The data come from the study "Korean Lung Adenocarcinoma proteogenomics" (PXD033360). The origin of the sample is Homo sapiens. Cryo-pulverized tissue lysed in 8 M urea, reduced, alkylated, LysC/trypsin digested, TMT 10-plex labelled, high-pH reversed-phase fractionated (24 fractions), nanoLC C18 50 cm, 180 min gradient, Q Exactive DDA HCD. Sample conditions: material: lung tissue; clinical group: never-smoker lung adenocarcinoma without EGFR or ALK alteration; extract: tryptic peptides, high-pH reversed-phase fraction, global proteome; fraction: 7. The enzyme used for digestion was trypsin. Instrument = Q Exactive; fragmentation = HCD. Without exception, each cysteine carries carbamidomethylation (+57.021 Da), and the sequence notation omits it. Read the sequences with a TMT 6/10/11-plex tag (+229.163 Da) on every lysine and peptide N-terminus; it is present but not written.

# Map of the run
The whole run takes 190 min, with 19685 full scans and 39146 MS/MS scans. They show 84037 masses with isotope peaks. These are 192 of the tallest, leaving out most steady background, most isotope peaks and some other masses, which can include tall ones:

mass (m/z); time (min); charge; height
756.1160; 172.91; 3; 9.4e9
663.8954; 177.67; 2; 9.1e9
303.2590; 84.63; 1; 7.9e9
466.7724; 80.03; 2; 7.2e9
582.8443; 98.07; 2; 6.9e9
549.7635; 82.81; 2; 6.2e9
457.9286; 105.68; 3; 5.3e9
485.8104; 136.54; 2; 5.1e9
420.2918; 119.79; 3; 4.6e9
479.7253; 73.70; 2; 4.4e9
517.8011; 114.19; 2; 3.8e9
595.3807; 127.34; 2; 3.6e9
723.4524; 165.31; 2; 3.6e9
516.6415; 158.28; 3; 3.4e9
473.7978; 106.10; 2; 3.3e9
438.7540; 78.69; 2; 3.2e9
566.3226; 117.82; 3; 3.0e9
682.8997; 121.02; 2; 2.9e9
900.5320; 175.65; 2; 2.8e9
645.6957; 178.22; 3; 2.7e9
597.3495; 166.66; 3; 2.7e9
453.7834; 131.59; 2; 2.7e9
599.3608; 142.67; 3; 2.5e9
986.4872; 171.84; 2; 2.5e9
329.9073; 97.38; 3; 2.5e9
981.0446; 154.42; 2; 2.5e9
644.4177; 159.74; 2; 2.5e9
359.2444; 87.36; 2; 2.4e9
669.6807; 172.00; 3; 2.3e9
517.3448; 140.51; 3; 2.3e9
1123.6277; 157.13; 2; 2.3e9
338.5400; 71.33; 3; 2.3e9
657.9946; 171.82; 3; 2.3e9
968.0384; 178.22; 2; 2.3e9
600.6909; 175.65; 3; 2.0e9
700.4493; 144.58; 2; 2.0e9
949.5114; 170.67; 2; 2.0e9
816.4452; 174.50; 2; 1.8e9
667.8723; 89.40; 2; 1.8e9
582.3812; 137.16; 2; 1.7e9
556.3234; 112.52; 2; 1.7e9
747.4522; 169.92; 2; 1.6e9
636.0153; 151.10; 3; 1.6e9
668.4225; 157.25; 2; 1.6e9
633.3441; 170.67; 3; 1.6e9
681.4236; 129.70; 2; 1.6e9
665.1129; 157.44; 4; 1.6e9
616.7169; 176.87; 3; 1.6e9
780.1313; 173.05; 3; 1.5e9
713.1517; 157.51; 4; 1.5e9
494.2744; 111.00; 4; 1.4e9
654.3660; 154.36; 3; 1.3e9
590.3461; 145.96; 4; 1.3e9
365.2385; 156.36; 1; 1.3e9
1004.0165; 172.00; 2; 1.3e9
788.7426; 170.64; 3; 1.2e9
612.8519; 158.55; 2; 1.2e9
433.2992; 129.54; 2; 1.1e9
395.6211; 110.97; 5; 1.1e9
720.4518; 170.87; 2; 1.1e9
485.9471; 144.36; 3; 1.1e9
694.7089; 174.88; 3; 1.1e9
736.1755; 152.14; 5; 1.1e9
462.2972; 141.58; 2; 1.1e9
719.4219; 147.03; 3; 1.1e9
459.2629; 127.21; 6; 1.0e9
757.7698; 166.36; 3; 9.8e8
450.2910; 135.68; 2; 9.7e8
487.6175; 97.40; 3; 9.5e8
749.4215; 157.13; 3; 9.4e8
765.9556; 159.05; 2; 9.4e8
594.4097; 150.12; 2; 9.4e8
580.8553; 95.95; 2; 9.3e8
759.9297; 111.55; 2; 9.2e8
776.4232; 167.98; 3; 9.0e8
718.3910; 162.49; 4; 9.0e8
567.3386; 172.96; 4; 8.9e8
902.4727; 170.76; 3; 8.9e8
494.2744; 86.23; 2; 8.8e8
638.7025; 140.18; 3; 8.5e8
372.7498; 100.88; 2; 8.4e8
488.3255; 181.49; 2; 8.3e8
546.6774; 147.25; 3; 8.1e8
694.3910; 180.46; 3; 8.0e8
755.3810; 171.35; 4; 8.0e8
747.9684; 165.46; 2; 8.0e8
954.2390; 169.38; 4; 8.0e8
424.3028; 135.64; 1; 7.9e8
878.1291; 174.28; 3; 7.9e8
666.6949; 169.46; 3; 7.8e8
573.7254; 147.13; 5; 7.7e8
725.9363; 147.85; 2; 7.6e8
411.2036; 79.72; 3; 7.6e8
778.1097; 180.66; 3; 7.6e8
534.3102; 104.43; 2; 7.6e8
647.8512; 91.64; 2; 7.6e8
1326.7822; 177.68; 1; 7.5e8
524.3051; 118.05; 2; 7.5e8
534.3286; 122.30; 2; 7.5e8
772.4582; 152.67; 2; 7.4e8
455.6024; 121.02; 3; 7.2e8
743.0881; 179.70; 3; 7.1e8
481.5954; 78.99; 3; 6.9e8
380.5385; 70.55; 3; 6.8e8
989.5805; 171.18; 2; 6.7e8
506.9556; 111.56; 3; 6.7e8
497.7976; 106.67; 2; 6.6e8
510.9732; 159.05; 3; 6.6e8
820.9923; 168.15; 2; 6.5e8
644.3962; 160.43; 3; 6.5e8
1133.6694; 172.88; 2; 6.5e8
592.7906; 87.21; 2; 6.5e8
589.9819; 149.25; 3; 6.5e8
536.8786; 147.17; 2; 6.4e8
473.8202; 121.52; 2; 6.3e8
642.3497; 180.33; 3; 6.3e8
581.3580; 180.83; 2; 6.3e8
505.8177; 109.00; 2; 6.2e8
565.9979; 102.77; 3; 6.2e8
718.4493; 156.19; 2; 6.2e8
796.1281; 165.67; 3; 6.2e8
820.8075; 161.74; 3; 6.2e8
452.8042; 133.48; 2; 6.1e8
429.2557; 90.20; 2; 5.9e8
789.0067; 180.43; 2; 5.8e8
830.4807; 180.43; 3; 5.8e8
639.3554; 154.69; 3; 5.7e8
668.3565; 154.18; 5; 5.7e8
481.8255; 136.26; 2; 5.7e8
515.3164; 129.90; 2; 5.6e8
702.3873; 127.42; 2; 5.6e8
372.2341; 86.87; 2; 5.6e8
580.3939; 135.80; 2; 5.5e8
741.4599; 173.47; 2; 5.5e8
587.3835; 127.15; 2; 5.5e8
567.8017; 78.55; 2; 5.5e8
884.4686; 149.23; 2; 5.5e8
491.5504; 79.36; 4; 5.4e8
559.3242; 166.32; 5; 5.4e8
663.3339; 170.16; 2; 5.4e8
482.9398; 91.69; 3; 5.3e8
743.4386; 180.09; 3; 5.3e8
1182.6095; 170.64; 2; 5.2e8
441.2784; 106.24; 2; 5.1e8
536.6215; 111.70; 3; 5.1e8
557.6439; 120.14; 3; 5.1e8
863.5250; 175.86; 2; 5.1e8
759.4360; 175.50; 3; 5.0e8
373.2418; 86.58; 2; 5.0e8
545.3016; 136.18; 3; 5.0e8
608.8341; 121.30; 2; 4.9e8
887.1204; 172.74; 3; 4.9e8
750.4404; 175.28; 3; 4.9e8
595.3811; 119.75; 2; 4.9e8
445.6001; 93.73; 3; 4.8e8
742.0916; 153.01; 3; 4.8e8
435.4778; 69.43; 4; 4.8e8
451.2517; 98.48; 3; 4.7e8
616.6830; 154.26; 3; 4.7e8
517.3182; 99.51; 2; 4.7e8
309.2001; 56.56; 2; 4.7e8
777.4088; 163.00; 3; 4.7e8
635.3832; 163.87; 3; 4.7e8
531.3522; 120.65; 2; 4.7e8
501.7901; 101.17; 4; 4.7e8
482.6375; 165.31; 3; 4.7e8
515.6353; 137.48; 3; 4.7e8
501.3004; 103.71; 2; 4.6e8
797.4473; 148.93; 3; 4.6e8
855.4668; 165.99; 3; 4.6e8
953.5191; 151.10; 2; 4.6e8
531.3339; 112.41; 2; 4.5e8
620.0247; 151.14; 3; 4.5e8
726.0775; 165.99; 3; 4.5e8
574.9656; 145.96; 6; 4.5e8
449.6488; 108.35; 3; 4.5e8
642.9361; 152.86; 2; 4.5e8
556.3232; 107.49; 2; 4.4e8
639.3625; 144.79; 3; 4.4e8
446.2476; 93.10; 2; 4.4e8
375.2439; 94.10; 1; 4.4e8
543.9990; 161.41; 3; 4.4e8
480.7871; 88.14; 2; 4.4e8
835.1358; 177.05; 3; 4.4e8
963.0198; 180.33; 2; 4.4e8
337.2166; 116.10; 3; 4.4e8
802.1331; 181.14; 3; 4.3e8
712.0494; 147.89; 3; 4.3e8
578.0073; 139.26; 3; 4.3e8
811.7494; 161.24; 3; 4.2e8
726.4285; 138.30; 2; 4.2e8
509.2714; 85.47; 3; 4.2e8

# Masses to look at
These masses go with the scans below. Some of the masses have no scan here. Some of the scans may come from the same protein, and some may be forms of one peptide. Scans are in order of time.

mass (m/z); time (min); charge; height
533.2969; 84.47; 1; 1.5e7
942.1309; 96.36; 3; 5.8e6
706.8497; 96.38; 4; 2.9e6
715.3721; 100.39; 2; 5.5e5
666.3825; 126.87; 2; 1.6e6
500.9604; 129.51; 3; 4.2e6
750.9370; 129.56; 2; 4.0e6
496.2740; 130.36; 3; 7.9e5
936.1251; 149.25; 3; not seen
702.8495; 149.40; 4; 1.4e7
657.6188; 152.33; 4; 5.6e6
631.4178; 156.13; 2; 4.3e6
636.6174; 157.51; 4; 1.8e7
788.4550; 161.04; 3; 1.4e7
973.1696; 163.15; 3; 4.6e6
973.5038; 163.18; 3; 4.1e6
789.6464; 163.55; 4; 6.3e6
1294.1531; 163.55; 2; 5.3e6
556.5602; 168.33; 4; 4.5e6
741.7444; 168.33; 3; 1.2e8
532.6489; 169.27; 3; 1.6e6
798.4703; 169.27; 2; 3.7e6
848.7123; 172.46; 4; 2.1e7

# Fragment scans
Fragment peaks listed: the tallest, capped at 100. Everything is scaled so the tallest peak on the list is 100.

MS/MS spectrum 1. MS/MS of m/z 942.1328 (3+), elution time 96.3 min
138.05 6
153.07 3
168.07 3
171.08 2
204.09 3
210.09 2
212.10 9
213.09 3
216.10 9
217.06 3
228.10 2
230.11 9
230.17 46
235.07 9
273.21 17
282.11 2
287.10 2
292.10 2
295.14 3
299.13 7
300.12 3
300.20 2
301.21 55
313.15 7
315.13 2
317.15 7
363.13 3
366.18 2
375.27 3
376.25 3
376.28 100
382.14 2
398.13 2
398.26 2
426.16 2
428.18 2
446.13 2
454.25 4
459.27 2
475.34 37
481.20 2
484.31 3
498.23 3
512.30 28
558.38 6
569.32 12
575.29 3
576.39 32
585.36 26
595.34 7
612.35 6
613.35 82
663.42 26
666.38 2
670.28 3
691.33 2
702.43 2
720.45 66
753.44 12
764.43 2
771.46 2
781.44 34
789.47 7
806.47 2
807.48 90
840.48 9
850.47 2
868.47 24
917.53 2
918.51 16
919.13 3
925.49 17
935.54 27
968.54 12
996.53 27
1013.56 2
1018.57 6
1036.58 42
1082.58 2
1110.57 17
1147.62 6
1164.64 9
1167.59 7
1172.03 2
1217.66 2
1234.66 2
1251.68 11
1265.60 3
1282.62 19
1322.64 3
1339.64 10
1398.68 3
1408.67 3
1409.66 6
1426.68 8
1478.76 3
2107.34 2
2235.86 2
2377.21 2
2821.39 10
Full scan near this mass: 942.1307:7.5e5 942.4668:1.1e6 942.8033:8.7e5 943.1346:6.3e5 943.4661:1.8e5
Peptide call: APNTPASGANGDGSM(+15.99)SQTQSGSTVK
Confidence: almost certain
Also possible: none
Peak assignments:
int. PN 212.10
int. NT 216.10
int. SM(+15.99)-H2O 217.06
int. QT 230.11
whole tag 230.17
int. SM(+15.99) 235.07
a1 273.21
int. NGD 287.10
int. GSM(+15.99) 292.10
int. PNT-H2O 295.14
int. SQT-H2O 299.13
b1 301.21
int. PNT 313.15
int. SQT 317.15
int. M(+15.99)SQ 363.13
y1 376.28
b2 398.26
y7-H2O 2+ 459.27
y2 475.34
a3 484.31
int. PASGAN 498.23
b3 512.30
y3-H2O 558.38
y3 576.39
a4 585.36
b4-H2O 595.34
b4 613.35
y4 663.42
y5-H2O 702.43
y5 720.45
a6 753.44
b6 781.44
y6-H2O 789.47
y6 807.48
a7 840.48
b7-H2O 850.47
b7 868.47
y7-H2O 917.53
y7-NH3 918.51
b8 925.49
y7 935.54
a9 968.54
b9 996.53
y8-H2O 1018.57
y8 1036.58
a10 1082.58
b10 1110.57
y9-NH3 1147.62
y9 1164.64
b11 1167.59
y10 1251.68
b12-NH3 1265.60
b12 1282.62
b13 1339.64
a14 1398.68
b14-H2O 1408.67
b14-NH3 1409.66
b14 1426.68
y13-CH4SO 1478.76

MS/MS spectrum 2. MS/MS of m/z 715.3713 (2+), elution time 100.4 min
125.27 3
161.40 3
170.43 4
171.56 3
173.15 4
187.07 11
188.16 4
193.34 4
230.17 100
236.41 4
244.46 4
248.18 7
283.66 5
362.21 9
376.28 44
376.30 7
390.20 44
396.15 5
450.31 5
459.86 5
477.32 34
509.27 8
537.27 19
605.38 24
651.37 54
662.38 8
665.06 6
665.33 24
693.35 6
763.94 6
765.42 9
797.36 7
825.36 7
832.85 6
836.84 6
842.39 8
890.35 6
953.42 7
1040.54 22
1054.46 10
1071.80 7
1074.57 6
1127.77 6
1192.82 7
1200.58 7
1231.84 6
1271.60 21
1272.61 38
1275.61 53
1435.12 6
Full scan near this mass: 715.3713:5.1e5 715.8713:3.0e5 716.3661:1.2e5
Peptide call: CFQCQTK
Confidence: almost certain
Also possible: none
Peak assignments:
whole tag 230.17
a1 362.21
y1 376.28
b1 390.20
y2 477.32
a2 509.27
b2 537.27
y3 605.38
b3 665.33
y4 765.42
a4 797.36
b4 825.36
b5 953.42
y6 1040.54
b6 1054.46

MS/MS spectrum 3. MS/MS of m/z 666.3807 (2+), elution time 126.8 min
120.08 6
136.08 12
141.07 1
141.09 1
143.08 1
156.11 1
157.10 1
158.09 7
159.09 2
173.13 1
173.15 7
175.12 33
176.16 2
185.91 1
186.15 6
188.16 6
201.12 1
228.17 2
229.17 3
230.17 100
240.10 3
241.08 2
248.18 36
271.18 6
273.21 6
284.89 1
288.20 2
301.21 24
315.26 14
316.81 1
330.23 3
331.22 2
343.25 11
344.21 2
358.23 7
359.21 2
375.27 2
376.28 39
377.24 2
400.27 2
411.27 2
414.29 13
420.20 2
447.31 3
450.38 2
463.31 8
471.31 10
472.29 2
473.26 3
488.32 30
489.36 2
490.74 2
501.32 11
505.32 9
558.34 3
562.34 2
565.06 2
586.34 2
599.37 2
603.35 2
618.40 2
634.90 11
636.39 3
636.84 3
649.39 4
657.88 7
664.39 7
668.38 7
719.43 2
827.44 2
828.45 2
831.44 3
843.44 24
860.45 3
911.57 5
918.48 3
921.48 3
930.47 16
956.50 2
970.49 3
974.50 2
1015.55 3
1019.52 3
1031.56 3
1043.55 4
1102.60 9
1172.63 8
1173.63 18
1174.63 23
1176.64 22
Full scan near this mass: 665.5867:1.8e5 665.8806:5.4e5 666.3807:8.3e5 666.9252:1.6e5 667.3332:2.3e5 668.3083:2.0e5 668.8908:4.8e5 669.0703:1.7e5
Peptide call: ALSYYEK
Confidence: highly likely
Also possible: none
Peak assignments:
imm(Y) 136.08
whole tag 230.17
a1 273.21
b1 301.21
y1 376.28
b2 414.29
b3 501.32
y2 505.32
a4 636.39
b4 664.39
y3 668.38
b5 827.44
b5 isotope 828.45
y4 831.44
y5 918.48
y6 1031.56

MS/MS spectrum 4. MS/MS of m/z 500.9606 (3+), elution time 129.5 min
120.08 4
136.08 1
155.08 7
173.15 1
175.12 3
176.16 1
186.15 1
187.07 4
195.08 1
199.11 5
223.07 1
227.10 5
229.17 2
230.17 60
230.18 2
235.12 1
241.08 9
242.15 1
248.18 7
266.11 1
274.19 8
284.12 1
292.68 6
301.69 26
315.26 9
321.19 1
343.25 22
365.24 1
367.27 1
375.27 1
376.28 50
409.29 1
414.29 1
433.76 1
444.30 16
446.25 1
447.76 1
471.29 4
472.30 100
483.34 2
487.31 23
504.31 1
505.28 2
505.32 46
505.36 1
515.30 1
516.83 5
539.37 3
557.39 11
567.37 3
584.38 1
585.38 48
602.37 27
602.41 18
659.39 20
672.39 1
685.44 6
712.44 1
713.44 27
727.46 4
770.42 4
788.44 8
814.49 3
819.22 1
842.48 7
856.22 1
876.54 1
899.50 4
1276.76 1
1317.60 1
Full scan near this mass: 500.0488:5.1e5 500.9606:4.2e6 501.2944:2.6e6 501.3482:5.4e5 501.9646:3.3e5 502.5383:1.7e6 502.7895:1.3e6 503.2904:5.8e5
Peptide call: LELQEGPEK
Confidence: almost certain
Also possible: none
Peak assignments:
int. GP 155.08
int. EG 187.07
int. PE-CO 199.11
int. PE 227.10
whole tag 230.17
int. LQ 242.15
int. EGP-H2O 266.11
int. EGP 284.12
y3-H2O 2+ 292.68
y3 2+ 301.69
a1 315.26
y4-H2O 2+ 321.19
b1 343.25
y1 376.28
a2 444.30
b2 472.30
y2-H2O 487.31
y2 505.32
a3 557.39
b3-H2O 567.37
b3 585.38
y3 602.37
y4 659.39
a4 685.44
b4 713.44
y5-H2O 770.42
y5 788.44
a5 814.49
b5 842.48
b6 899.50

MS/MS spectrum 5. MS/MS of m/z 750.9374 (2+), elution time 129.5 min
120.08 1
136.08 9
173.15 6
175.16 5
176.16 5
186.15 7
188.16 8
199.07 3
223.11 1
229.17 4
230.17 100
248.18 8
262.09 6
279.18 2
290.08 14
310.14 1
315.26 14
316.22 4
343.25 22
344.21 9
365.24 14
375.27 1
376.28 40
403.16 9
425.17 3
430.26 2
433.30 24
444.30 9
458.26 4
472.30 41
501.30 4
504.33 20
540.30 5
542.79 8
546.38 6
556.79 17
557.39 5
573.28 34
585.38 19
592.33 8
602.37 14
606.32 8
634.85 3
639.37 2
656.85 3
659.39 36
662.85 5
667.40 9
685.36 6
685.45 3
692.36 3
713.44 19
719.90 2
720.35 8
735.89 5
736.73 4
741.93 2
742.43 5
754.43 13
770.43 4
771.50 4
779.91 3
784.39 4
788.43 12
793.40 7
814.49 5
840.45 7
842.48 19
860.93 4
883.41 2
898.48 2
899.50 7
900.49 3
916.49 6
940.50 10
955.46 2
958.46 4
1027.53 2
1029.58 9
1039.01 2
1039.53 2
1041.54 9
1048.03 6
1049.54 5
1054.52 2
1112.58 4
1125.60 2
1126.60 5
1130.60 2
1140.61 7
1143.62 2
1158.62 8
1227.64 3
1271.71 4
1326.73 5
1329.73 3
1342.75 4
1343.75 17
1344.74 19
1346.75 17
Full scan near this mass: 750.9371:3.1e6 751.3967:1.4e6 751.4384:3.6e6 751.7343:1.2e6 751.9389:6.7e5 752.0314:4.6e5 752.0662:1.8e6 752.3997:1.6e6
Same neutral mass as scan 4, at another charge and at about the same time. The peaks in common include that scan's b3, b4, b5, b6, y1, y3, y4 and y5.
Peptide call: LELQEGPEK
Confidence: almost certain
Also possible: none
Peak assignments:
whole tag 230.17
a1 315.26
b1 343.25
y1 376.28
a2 444.30
b2 472.30
a3 557.39
b3 585.38
y3 602.37
y4 659.39
a4 685.45
b4 713.44
prec-H2O 2+ 741.93
y5-H2O 770.43
y5 788.43
a5 814.49
b5 842.48
y6-H2O 898.48
b6 899.50
y6 916.49
y7 1029.58
b8 1125.60
y8-H2O 1140.61
y8 1158.62

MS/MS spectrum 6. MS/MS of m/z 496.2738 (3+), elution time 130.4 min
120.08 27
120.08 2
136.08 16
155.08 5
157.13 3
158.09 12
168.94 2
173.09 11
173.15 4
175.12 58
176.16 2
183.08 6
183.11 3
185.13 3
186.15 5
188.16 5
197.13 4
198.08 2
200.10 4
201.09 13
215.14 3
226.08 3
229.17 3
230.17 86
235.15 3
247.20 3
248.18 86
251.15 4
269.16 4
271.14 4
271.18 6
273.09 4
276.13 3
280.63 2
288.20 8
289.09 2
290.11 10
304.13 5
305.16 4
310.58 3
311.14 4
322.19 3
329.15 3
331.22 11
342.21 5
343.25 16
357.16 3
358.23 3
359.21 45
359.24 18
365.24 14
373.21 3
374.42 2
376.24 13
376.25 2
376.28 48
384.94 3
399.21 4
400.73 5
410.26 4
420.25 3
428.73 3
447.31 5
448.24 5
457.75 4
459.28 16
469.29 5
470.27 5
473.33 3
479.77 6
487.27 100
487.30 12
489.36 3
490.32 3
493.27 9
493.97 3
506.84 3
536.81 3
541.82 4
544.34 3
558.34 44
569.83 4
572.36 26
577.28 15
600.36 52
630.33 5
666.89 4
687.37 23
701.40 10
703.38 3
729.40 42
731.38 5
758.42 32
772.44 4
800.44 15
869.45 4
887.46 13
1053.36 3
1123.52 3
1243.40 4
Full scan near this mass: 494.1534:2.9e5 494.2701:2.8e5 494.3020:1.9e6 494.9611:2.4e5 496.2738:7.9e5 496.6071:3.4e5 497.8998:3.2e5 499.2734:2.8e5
Peptide call: EQLEAEAQALR
Confidence: almost certain
Also possible: none
Peak assignments:
int. AL-CO 157.13
y1-NH3 158.09
int. EA-CO 173.09
y1 175.12
int. EA-H2O 183.08
int. AL 185.13
int. AQ 200.10
int. EA 201.09
whole tag 230.17
int. AQA 271.14
y2-NH3 271.18
y2 288.20
int. EAQ-H2O 311.14
int. EAQ 329.15
a1 331.22
y3-NH3 342.21
b1 359.21
y3 359.24
a2 459.28
y4-H2O 469.29
y4-NH3 470.27
b2 487.27
y4 487.30
y5 558.34
a3 572.36
b3 600.36
y6 687.37
a4 701.40
b4 729.40
y7 758.42
a5 772.44
b5 800.44
y8-H2O 869.45
y8 887.46

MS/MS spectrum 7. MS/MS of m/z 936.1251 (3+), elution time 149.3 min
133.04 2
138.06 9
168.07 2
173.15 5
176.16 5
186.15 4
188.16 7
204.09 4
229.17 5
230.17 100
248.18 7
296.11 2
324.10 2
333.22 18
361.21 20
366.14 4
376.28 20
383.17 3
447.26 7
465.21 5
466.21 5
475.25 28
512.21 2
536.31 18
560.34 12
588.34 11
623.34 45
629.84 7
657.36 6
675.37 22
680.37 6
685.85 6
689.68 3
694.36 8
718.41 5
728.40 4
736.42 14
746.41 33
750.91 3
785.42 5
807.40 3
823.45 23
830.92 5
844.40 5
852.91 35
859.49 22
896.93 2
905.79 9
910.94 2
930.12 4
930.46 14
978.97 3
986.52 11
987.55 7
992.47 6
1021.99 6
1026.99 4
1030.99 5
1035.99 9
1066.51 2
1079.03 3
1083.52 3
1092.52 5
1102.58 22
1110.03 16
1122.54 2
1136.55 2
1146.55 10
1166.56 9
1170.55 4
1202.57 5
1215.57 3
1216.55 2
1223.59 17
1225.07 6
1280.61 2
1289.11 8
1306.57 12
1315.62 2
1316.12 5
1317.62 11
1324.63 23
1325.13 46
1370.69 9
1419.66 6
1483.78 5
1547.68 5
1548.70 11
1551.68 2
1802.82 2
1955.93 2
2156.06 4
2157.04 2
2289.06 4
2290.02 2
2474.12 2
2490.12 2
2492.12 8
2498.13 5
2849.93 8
Peptide call: MNLSAIQDREICCYSISCK
Confidence: highly likely
Also possible: none
Peak assignments:
imm(C(cam)) 133.04
whole tag 230.17
int. CY-CO 296.11
int. CY 324.10
a1 333.22
b1 361.21
y1 376.28
a2 447.26
b2 475.25
y2 536.31
a3 560.34
b3 588.34
y3 623.34
b9 2+ 629.84
b4-H2O 657.36
b4 675.37
b10-NH3 2+ 685.85
b10 2+ 694.36
y4-H2O 718.41
b5-H2O 728.40
y4 736.42
b5 746.41
b11 2+ 750.91
y5 823.45
b12 2+ 830.92
y11-NH3 2+ 844.40
y11 2+ 852.91
b6 859.49
b13 2+ 910.94
prec-H2O 3+ 930.12
prec-NH3 3+ 930.46
y6 986.52
b7 987.55
b14 2+ 992.47
y14-H2O 2+ 1021.99
b15-H2O 2+ 1026.99
y14 2+ 1030.99
b15 2+ 1035.99
y15 2+ 1066.51
b16-H2O 2+ 1083.52
b16 2+ 1092.52
b8 1102.58
y16 2+ 1110.03
y7 1146.55
y17 2+ 1166.56
y18 2+ 1223.59
y8 1306.57
b10-NH3 1370.69
y9 1419.66
b11-NH3 1483.78
y10 1548.70

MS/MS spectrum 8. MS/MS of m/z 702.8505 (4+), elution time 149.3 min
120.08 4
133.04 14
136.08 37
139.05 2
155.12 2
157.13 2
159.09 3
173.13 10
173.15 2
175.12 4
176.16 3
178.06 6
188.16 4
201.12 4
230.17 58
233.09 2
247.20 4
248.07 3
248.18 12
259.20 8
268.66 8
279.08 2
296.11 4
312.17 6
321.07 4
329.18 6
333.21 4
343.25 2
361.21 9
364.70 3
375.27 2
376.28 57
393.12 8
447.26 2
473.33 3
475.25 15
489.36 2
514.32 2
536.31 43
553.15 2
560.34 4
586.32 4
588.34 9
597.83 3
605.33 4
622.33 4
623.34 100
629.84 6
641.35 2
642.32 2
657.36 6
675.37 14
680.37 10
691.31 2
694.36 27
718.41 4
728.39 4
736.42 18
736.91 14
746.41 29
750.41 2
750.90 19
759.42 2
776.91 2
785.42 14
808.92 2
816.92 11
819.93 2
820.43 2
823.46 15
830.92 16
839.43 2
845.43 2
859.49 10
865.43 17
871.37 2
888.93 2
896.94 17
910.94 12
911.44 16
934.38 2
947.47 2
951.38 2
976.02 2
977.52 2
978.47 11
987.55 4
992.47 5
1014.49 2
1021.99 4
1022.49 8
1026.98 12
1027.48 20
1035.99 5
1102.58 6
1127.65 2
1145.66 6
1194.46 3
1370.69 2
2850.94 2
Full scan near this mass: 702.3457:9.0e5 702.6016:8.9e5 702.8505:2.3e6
Peptide call: MNLSAIQDREICCYSISCK picked at isotope +2
Confidence: almost certain
Also possible: none
Peak assignments:
imm(C(cam)) 133.04
imm(Y) 136.08
int. LS-CO 173.13
int. LS 201.12
whole tag 230.17
int. SC 248.07
y2 2+ 268.66
y3 2+ 312.17
int. CC 321.07
a1 333.21
b1 361.21
y1 376.28
a2 447.26
b2 475.25
y2 536.31
a3 560.34
b3 588.34
y3-H2O 605.33
y3 623.34
b9 2+ 629.84
b4-H2O 657.36
b4 675.37
b10 2+ 694.36
y4-H2O 718.41
b5-H2O 728.39
y4 736.42
b5 746.41
b11 2+ 750.90
y5 823.46
b12 2+ 830.92
b6 859.49
b13 2+ 910.94
b13 2+ isotope 911.44
b7 987.55
b14 2+ 992.47
y14-H2O 2+ 1021.99
y14-NH3 2+ 1022.49
b15-H2O 2+ 1026.98
b15-NH3 2+ 1027.48
b15 2+ 1035.99
b8 1102.58
b10-NH3 1370.69

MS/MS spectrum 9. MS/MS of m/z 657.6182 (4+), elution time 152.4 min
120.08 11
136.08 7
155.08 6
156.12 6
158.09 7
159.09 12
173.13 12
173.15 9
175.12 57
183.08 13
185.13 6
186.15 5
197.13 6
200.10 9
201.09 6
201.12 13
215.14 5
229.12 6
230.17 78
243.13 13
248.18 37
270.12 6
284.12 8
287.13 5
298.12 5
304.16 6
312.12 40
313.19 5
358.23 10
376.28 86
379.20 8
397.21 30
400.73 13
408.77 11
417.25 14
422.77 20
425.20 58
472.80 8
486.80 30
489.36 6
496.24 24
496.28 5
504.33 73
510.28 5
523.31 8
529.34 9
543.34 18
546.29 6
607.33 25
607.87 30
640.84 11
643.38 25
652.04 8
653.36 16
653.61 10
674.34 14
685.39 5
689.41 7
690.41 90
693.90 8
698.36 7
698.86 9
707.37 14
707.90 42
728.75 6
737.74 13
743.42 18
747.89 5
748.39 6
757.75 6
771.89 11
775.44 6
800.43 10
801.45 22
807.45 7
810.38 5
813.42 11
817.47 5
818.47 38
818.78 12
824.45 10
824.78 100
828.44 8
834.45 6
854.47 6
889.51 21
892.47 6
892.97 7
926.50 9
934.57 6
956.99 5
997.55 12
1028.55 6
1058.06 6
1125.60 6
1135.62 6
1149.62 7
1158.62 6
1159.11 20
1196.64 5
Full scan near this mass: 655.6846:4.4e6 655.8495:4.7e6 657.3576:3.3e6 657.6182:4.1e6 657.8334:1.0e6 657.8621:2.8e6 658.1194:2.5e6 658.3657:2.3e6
Peptide call: QKEQLEAEAQALRQELER
Confidence: almost certain
Also possible: none
Peak assignments:
y1-NH3 158.09
y1 175.12
whole tag 230.17
y2-NH3 287.13
y2 304.16
int. QAL 313.19
b1 358.23
y3 417.25
b3 2+ 422.77
b4 2+ 486.80
b5 2+ 543.34
y4 546.29
y10 2+ 607.33
b6 2+ 607.87
b7 2+ 643.38
b13 3+ 652.04
prec-NH3 4+ 653.36
prec-NH3 4+ isotope 653.61
y5 674.34
y12 2+ 707.37
b8 2+ 707.90
b15 3+ 737.74
b9 2+ 743.42
y13 2+ 771.89
b16 3+ 775.44
b10 2+ 807.45
y6-NH3 813.42
y14 2+ 828.44
b11-NH3 2+ 834.45
y15 2+ 892.47
y15 2+ isotope 892.97
y7-NH3 926.50
y16 2+ 956.99
y8-NH3 997.55
y9-NH3 1125.60
y17 2+ 1135.62
y10-NH3 1196.64

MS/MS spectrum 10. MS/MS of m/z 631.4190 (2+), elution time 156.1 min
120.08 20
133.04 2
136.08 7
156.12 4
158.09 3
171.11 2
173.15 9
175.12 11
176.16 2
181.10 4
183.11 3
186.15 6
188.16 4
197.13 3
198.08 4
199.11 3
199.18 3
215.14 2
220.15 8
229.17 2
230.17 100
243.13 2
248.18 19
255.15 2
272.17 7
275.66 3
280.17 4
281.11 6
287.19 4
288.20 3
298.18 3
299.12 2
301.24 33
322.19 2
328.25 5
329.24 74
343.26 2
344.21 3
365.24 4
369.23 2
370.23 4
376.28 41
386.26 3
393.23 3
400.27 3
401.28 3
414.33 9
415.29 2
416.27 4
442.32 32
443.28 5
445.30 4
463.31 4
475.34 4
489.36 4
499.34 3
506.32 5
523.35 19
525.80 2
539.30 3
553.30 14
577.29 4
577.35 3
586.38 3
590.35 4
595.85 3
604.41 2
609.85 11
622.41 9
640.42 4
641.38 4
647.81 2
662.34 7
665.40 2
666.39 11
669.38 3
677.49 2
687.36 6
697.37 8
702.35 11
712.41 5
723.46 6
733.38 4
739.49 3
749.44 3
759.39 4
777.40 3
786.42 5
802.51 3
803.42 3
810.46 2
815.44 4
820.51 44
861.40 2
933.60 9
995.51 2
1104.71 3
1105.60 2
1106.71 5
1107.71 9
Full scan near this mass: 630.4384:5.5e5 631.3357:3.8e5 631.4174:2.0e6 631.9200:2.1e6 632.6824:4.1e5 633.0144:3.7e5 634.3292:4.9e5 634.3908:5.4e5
Peptide call: VIPTVFK
Confidence: almost certain
Also possible: none
Peak assignments:
imm(F) 120.08
int. PT-CO 171.11
int. PT-H2O 181.10
int. PT 199.11
whole tag 230.17
int. PTV-H2O 280.17
int. PTV 298.18
a1 301.24
b1 329.24
y1 376.28
a2 414.33
b2 442.32
y2-NH3 506.32
y2 523.35
y3 622.41
b4 640.42
y4 723.46
b5 739.49
y5-H2O 802.51
y5 820.51
y6 933.60

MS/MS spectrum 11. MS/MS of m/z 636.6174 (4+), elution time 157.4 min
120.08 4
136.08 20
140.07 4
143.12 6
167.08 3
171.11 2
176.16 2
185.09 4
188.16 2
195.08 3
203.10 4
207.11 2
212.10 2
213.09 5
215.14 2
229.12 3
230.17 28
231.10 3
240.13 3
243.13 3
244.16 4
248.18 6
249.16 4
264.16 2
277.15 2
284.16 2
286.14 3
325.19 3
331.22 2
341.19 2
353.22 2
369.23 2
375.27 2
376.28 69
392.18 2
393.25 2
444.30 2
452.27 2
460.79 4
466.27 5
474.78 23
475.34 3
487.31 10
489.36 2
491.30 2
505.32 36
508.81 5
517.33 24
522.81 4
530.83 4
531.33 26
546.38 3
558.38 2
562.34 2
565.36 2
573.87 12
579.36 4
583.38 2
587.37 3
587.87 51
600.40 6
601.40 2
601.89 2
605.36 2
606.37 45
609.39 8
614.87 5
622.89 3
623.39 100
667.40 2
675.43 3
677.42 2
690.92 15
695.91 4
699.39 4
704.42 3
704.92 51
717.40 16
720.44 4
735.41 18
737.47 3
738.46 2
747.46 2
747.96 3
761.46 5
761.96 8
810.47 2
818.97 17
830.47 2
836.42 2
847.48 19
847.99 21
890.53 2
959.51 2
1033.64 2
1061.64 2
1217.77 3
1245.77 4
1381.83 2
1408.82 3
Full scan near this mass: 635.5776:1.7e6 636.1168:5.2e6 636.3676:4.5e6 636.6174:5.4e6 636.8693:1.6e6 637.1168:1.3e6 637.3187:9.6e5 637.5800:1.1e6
Peptide call: TLRHPNILAYIDGLETEK picked at isotope +2
Confidence: almost certain
Also possible: none
Peak assignments:
imm(Y) 136.08
int. GL-CO 143.12
int. GL 171.11
int. ET-CO 203.10
int. PN 212.10
int. ET-H2O 213.09
int. LE-CO 215.14
int. ID 229.12
whole tag 230.17
int. ET 231.10
int. LE 243.13
y2-H2O 2+ 244.16
int. YI-CO 249.16
int. YI 277.15
int. IDG 286.14
int. PNI 325.19
b1 331.22
b4 2+ 369.23
y1 376.28
int. YID 392.18
b2 444.30
b6-NH3 2+ 466.27
b6 2+ 474.78
y2-H2O 487.31
y2 505.32
b7-NH3 2+ 522.81
b7 2+ 531.33
b8-NH3 2+ 579.36
b3-NH3 583.38
b8 2+ 587.87
b3 600.40
y3 606.37
b9-NH3 2+ 614.87
b9 2+ 623.39
b10-H2O 2+ 695.91
b10 2+ 704.92
y4-H2O 717.40
b4-NH3 720.44
y4 735.41
b4 737.47
b11 2+ 761.46
b11 2+ isotope 761.96
b12-NH3 2+ 810.47
b12 2+ 818.97
b13 2+ 847.48
b13 2+ isotope 847.99
a7 1033.64
b7 1061.64
a9 1217.77
b9 1245.77
b10 1408.82

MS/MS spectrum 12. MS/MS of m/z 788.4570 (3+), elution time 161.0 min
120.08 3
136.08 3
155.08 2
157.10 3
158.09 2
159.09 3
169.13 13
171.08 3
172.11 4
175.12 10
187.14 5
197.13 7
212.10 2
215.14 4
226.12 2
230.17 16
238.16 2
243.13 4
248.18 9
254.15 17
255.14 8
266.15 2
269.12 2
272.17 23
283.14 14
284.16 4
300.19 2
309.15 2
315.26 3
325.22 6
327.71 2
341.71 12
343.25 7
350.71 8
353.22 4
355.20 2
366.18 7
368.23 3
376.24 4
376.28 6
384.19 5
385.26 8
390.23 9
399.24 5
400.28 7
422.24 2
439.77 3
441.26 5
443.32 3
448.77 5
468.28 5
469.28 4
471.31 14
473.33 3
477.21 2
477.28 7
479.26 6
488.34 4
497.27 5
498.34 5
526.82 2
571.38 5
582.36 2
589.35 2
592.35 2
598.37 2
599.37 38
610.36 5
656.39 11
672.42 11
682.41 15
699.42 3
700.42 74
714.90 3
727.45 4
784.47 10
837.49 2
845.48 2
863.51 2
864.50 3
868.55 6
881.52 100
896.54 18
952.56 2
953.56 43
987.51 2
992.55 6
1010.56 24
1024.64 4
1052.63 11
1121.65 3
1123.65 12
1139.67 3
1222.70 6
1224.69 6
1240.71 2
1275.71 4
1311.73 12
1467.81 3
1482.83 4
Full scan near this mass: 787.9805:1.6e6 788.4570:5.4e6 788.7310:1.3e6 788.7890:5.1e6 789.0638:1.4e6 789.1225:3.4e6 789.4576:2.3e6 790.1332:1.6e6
Peptide call: LGAQTPVGVSTLEPGQTLLPR
Confidence: almost certain
Also possible: none
Peak assignments:
int. PG 155.08
int. VG 157.10
y1-NH3 158.09
int. PV-CO 169.13
y1 175.12
int. TL-CO 187.14
int. PV 197.13
int. TL 215.14
whole tag 230.17
int. LE 243.13
int. PVG 254.15
y2-NH3 255.14
y2 272.17
int. PGQ 283.14
a1 315.26
b1 343.25
int. PVGV 353.22
int. TPVG 355.20
y3-NH3 368.23
int. PGQT 384.19
y3 385.26
b2 400.28
y8 2+ 441.26
a3 443.32
b3 471.31
y9-NH3 2+ 497.27
y4 498.34
a4 571.38
y5-NH3 582.36
b4 599.37
int. PGQTLL 610.36
a5 672.42
b5-H2O 682.41
b5 700.42
y6 727.45
y7 784.47
y8-H2O 863.51
y8-NH3 864.50
a7 868.55
y8 881.52
b7 896.54
b8 953.56
y9-H2O 992.55
y9 1010.56
a9 1024.64
b9 1052.63
b10-H2O 1121.65
y10 1123.65
b10 1139.67
b11-H2O 1222.70
y11 1224.69
b11 1240.71
y12 1311.73
y14 1467.81
b13 1482.83

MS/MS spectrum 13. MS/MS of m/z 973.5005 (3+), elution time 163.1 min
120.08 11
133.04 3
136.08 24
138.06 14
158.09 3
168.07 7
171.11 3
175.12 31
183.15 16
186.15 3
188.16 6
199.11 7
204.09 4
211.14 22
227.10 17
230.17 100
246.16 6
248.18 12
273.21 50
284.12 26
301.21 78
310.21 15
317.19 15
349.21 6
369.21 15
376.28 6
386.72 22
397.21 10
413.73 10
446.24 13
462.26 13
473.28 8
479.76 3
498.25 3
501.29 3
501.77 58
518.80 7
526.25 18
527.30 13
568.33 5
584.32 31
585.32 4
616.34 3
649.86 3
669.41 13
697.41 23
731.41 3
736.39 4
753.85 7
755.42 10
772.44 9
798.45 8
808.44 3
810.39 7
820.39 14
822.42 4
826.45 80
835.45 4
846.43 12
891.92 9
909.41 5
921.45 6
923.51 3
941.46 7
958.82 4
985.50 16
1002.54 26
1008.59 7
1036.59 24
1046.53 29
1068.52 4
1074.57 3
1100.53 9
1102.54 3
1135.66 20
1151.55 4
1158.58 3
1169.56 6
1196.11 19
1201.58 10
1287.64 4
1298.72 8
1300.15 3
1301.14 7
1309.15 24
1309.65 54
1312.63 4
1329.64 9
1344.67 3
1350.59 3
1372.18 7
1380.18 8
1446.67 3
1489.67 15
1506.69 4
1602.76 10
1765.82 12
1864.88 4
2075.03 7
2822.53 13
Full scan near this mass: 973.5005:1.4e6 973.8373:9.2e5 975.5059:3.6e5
Peptide call: APEGIEPLVYLCQTDTEAVREAAR picked at isotope +1
Confidence: almost certain
Also possible: none
Peak assignments:
imm(C(cam)) 133.04
imm(Y) 136.08
y1-NH3 158.09
int. GI 171.11
y1 175.12
int. PL-CO 183.15
int. PE-CO 199.11
int. PL 211.14
int. PE 227.10
whole tag 230.17
y2 246.16
a1 273.21
int. PEG 284.12
b1 301.21
int. PLV 310.21
y3 317.19
y7 2+ 386.72
int. PEGI 397.21
y4 446.24
int. PLVY 473.28
y9 2+ 501.77
int. PEGIE 526.25
b3 527.30
b4 584.32
y5-NH3 585.32
a5 669.41
b5 697.41
y13 2+ 753.85
y7-NH3 755.42
y7 772.44
a6 798.45
b6-H2O 808.44
y14 2+ 810.39
b6 826.45
y15 2+ 891.92
b7 923.51
y16 2+ 941.46
y9-NH3 985.50
y9 1002.54
a8 1008.59
b8 1036.59
y18 2+ 1046.53
y10-NH3 1100.53
y19-NH3 2+ 1102.54
b9 1135.66
y20-H2O 2+ 1158.58
y21 2+ 1196.11
y11-NH3 1201.58
b10 1298.72
y23-H2O 2+ 1300.15
y23 2+ 1309.15
y23 2+ isotope 1309.65
y12-NH3 1329.64
y13-NH3 1489.67
y13 1506.69
y14-NH3 1602.76
y15-NH3 1765.82
y16-NH3 1864.88
y18-NH3 2075.03

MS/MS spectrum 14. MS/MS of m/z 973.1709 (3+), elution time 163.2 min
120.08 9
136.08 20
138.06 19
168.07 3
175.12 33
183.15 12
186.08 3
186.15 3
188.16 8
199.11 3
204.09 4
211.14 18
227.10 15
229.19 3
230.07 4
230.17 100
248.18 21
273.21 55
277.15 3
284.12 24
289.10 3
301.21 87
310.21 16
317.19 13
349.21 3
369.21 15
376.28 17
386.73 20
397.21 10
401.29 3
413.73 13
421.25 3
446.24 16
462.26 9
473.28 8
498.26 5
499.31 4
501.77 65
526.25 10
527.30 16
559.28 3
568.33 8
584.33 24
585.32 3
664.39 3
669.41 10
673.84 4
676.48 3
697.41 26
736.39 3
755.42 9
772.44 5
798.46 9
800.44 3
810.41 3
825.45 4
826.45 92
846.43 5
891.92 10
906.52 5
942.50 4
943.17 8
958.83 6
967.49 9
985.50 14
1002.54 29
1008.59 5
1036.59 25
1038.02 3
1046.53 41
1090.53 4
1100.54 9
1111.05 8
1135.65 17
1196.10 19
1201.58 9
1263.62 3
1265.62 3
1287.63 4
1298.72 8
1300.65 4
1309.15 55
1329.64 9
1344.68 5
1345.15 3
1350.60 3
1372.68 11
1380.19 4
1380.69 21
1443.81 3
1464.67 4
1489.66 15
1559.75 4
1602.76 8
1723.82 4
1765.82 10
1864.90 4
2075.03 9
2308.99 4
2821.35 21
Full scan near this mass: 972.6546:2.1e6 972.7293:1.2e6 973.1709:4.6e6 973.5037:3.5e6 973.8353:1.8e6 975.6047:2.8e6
Peptide call: APEGIEPLVYLCQTDTEAVREAAR
Confidence: almost certain
Also possible: none
Peak assignments:
imm(Y) 136.08
y1 175.12
int. PL-CO 183.15
int. PE-CO 199.11
int. PL 211.14
int. PE 227.10
whole tag 230.17
a1 273.21
int. YL 277.15
int. PEG 284.12
int. CQ 289.10
b1 301.21
int. PLV 310.21
y3 317.19
y7 2+ 386.73
int. PEGI 397.21
y4 446.24
int. PLVY 473.28
a3 499.31
y9 2+ 501.77
int. PEGIE 526.25
b3 527.30
y10 2+ 559.28
b4 584.33
y5-NH3 585.32
a5 669.41
y12 2+ 673.84
b5 697.41
y7-NH3 755.42
y7 772.44
a6 798.46
b6 826.45
y15 2+ 891.92
prec-NH3 3+ 967.49
y9-NH3 985.50
y9 1002.54
a8 1008.59
b8 1036.59
y18-NH3 2+ 1038.02
y18 2+ 1046.53
y10-NH3 1100.54
y19 2+ 1111.05
b9 1135.65
y21 2+ 1196.10
y11-NH3 1201.58
b10 1298.72
y23-NH3 2+ 1300.65
y23 2+ 1309.15
y12-NH3 1329.64
y13-NH3 1489.66
y14-NH3 1602.76
y15-NH3 1765.82
y16-NH3 1864.90
y18-NH3 2075.03

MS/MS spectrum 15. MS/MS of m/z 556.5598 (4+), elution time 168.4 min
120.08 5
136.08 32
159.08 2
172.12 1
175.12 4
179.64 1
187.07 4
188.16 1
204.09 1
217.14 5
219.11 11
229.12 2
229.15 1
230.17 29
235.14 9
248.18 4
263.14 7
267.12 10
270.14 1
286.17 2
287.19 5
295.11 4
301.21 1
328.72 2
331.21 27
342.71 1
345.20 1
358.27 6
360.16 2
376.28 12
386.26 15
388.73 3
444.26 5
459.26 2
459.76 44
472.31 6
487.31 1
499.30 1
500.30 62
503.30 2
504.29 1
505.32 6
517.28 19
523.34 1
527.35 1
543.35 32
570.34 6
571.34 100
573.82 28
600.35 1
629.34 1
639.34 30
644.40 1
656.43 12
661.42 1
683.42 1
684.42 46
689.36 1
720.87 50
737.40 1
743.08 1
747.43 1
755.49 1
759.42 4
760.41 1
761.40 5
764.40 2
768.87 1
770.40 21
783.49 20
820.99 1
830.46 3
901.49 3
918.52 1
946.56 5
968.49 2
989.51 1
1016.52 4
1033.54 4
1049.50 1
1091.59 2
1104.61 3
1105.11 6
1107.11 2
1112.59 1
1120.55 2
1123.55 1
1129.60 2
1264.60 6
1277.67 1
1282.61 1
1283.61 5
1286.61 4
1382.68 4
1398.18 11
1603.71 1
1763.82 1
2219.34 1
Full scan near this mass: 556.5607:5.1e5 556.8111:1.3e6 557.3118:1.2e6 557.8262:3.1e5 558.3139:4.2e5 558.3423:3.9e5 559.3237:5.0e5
Peptide call: GVNAIVYMIDAADREK
Confidence: almost certain
Also possible: none
Peak assignments:
imm(Y) 136.08
int. DA-CO 159.08
int. DA 187.07
int. ID 229.12
whole tag 230.17
int. VY-CO 235.14
int. VY 263.14
int. YM-CO 267.12
b1 287.19
int. YM 295.11
y3 2+ 331.21
a2 358.27
int. MID 360.16
y1 376.28
b2 386.26
y4 2+ 388.73
y6 2+ 459.76
a3 472.31
y2-H2O 487.31
b3 500.30
y2 505.32
y7 2+ 517.28
a4 543.35
b4 571.34
y8 2+ 573.82
y9 2+ 639.34
y3-NH3 644.40
a5 656.43
y3 661.42
b5 684.42
y10 2+ 720.87
a6 755.49
y4-NH3 759.42
y11-H2O 2+ 761.40
y11 2+ 770.40
b6 783.49
y5-NH3 830.46
y6-NH3 901.49
y6 918.52
b7 946.56
y7-NH3 1016.52
y7 1033.54
y8-NH3 1129.60
y9 1277.67

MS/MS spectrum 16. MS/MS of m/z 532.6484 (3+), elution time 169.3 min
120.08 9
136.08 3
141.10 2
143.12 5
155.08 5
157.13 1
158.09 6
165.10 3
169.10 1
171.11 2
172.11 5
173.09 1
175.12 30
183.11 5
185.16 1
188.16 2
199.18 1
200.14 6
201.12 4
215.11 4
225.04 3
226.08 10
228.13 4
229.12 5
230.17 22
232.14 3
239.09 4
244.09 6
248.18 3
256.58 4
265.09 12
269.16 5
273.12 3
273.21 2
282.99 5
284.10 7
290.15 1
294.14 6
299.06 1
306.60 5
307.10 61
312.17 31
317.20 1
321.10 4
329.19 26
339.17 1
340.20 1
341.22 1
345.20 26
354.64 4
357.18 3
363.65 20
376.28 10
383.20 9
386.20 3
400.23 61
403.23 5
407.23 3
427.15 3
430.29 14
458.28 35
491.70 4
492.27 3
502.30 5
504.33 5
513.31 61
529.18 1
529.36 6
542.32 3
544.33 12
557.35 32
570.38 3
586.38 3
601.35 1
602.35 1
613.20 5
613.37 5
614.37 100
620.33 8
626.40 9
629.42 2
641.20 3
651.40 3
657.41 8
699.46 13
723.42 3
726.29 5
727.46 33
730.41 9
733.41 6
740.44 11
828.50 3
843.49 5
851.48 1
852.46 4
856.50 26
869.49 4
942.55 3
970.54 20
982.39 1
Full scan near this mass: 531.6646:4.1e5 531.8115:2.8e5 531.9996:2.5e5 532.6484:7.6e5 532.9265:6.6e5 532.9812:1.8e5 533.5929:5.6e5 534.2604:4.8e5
Peptide call: DLVGIENLIAPGR
Confidence: almost certain
Also possible: none
Peak assignments:
int. AP-CO 141.10
int. GI-CO 143.12
int. PG 155.08
y1-NH3 158.09
y3 2+ 165.10
int. AP 169.10
int. GI 171.11
y1 175.12
int. NL-CO 200.14
y2-NH3 215.11
int. EN-H2O 226.08
int. NL 228.13
whole tag 230.17
y2 232.14
int. EN 244.09
y3-NH3 312.17
a1 317.20
y3 329.19
int. IEN-H2O 339.17
int. NLI 341.22
b1 345.20
int. IEN 357.18
y4-NH3 383.20
y4 400.23
a2 430.29
b2 458.28
y5 513.31
a3 529.36
b3 557.35
a4 586.38
b4 614.37
y6 626.40
a5 699.46
y7-NH3 723.42
b5 727.46
y7 740.44
a6 828.50
y8-H2O 851.48
y8-NH3 852.46
b6 856.50
y8 869.49
a7 942.55
b7 970.54

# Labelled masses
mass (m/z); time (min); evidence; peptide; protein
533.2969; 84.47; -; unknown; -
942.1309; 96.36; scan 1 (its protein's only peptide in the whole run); APNTPASGANGDGSM(+15.99)SQTQSGSTVK; Protease 1 (P15636) of Achromobacter lyticus, a contaminant (rests on one peptide)
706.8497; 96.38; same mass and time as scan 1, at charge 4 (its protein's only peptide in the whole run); APNTPASGANGDGSM(+15.99)SQTQSGSTVK; Protease 1 (P15636) of Achromobacter lyticus, a contaminant (rests on one peptide)
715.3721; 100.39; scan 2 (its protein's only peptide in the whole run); CFQCQTK; ZFAND3 (rests on one peptide)
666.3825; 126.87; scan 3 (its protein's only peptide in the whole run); ALSYYEK; IFT140 (rests on one peptide)
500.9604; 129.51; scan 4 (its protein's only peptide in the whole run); LELQEGPEK; DOK2 (rests on one peptide)
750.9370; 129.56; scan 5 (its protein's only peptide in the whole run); LELQEGPEK; DOK2 (rests on one peptide)
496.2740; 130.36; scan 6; EQLEAEAQALR; PBXIP1
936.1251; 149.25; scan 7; MNLSAIQDREICCYSISCK; ARL8B (or a close relative)
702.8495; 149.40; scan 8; MNLSAIQDREICCYSISCK picked at isotope +2; ARL8B (or a close relative)
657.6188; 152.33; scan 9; QKEQLEAEAQALRQELER; PBXIP1
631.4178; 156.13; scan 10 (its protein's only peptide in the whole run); VIPTVFK; IDO1 (rests on one peptide)
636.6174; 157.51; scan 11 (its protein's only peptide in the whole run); TLRHPNILAYIDGLETEK picked at isotope +2; SCYL1 (rests on one peptide)
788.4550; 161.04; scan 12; LGAQTPVGVSTLEPGQTLLPR; FARP2
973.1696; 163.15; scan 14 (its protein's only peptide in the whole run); APEGIEPLVYLCQTDTEAVREAAR; RIPOR1 (rests on one peptide)
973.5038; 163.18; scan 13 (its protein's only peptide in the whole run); APEGIEPLVYLCQTDTEAVREAAR picked at isotope +1; RIPOR1 (rests on one peptide)
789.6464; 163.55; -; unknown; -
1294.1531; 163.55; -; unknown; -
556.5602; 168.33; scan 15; GVNAIVYMIDAADREK; ARL8B
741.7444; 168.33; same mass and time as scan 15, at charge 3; GVNAIVYMIDAADREK; ARL8B
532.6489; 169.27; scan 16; DLVGIENLIAPGR; FARP2
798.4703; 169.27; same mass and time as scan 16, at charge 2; DLVGIENLIAPGR; FARP2
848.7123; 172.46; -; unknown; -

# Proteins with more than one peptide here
- Scans 6 and 9: 2 peptides of Pre-B-cell leukemia transcription factor-interacting protein 1 (PBXIP1, Q96AQ6). These scans cover residues 383-400 of its 731 residues.
- Scans 7, 8 and 15: 2 peptides of ADP-ribosylation factor-like protein 8B (ARL8B, Q9NVJ2). These scans cover residues 88-103 and 147-165 of its 186 residues. 1 of the peptides could also come from a close relative.
- Scans 12 and 16: 2 peptides of FERM, ARHGEF and pleckstrin domain-containing protein 2 (FARP2, O94887). These scans cover residues 18-38 and 742-754 of its 1054 residues.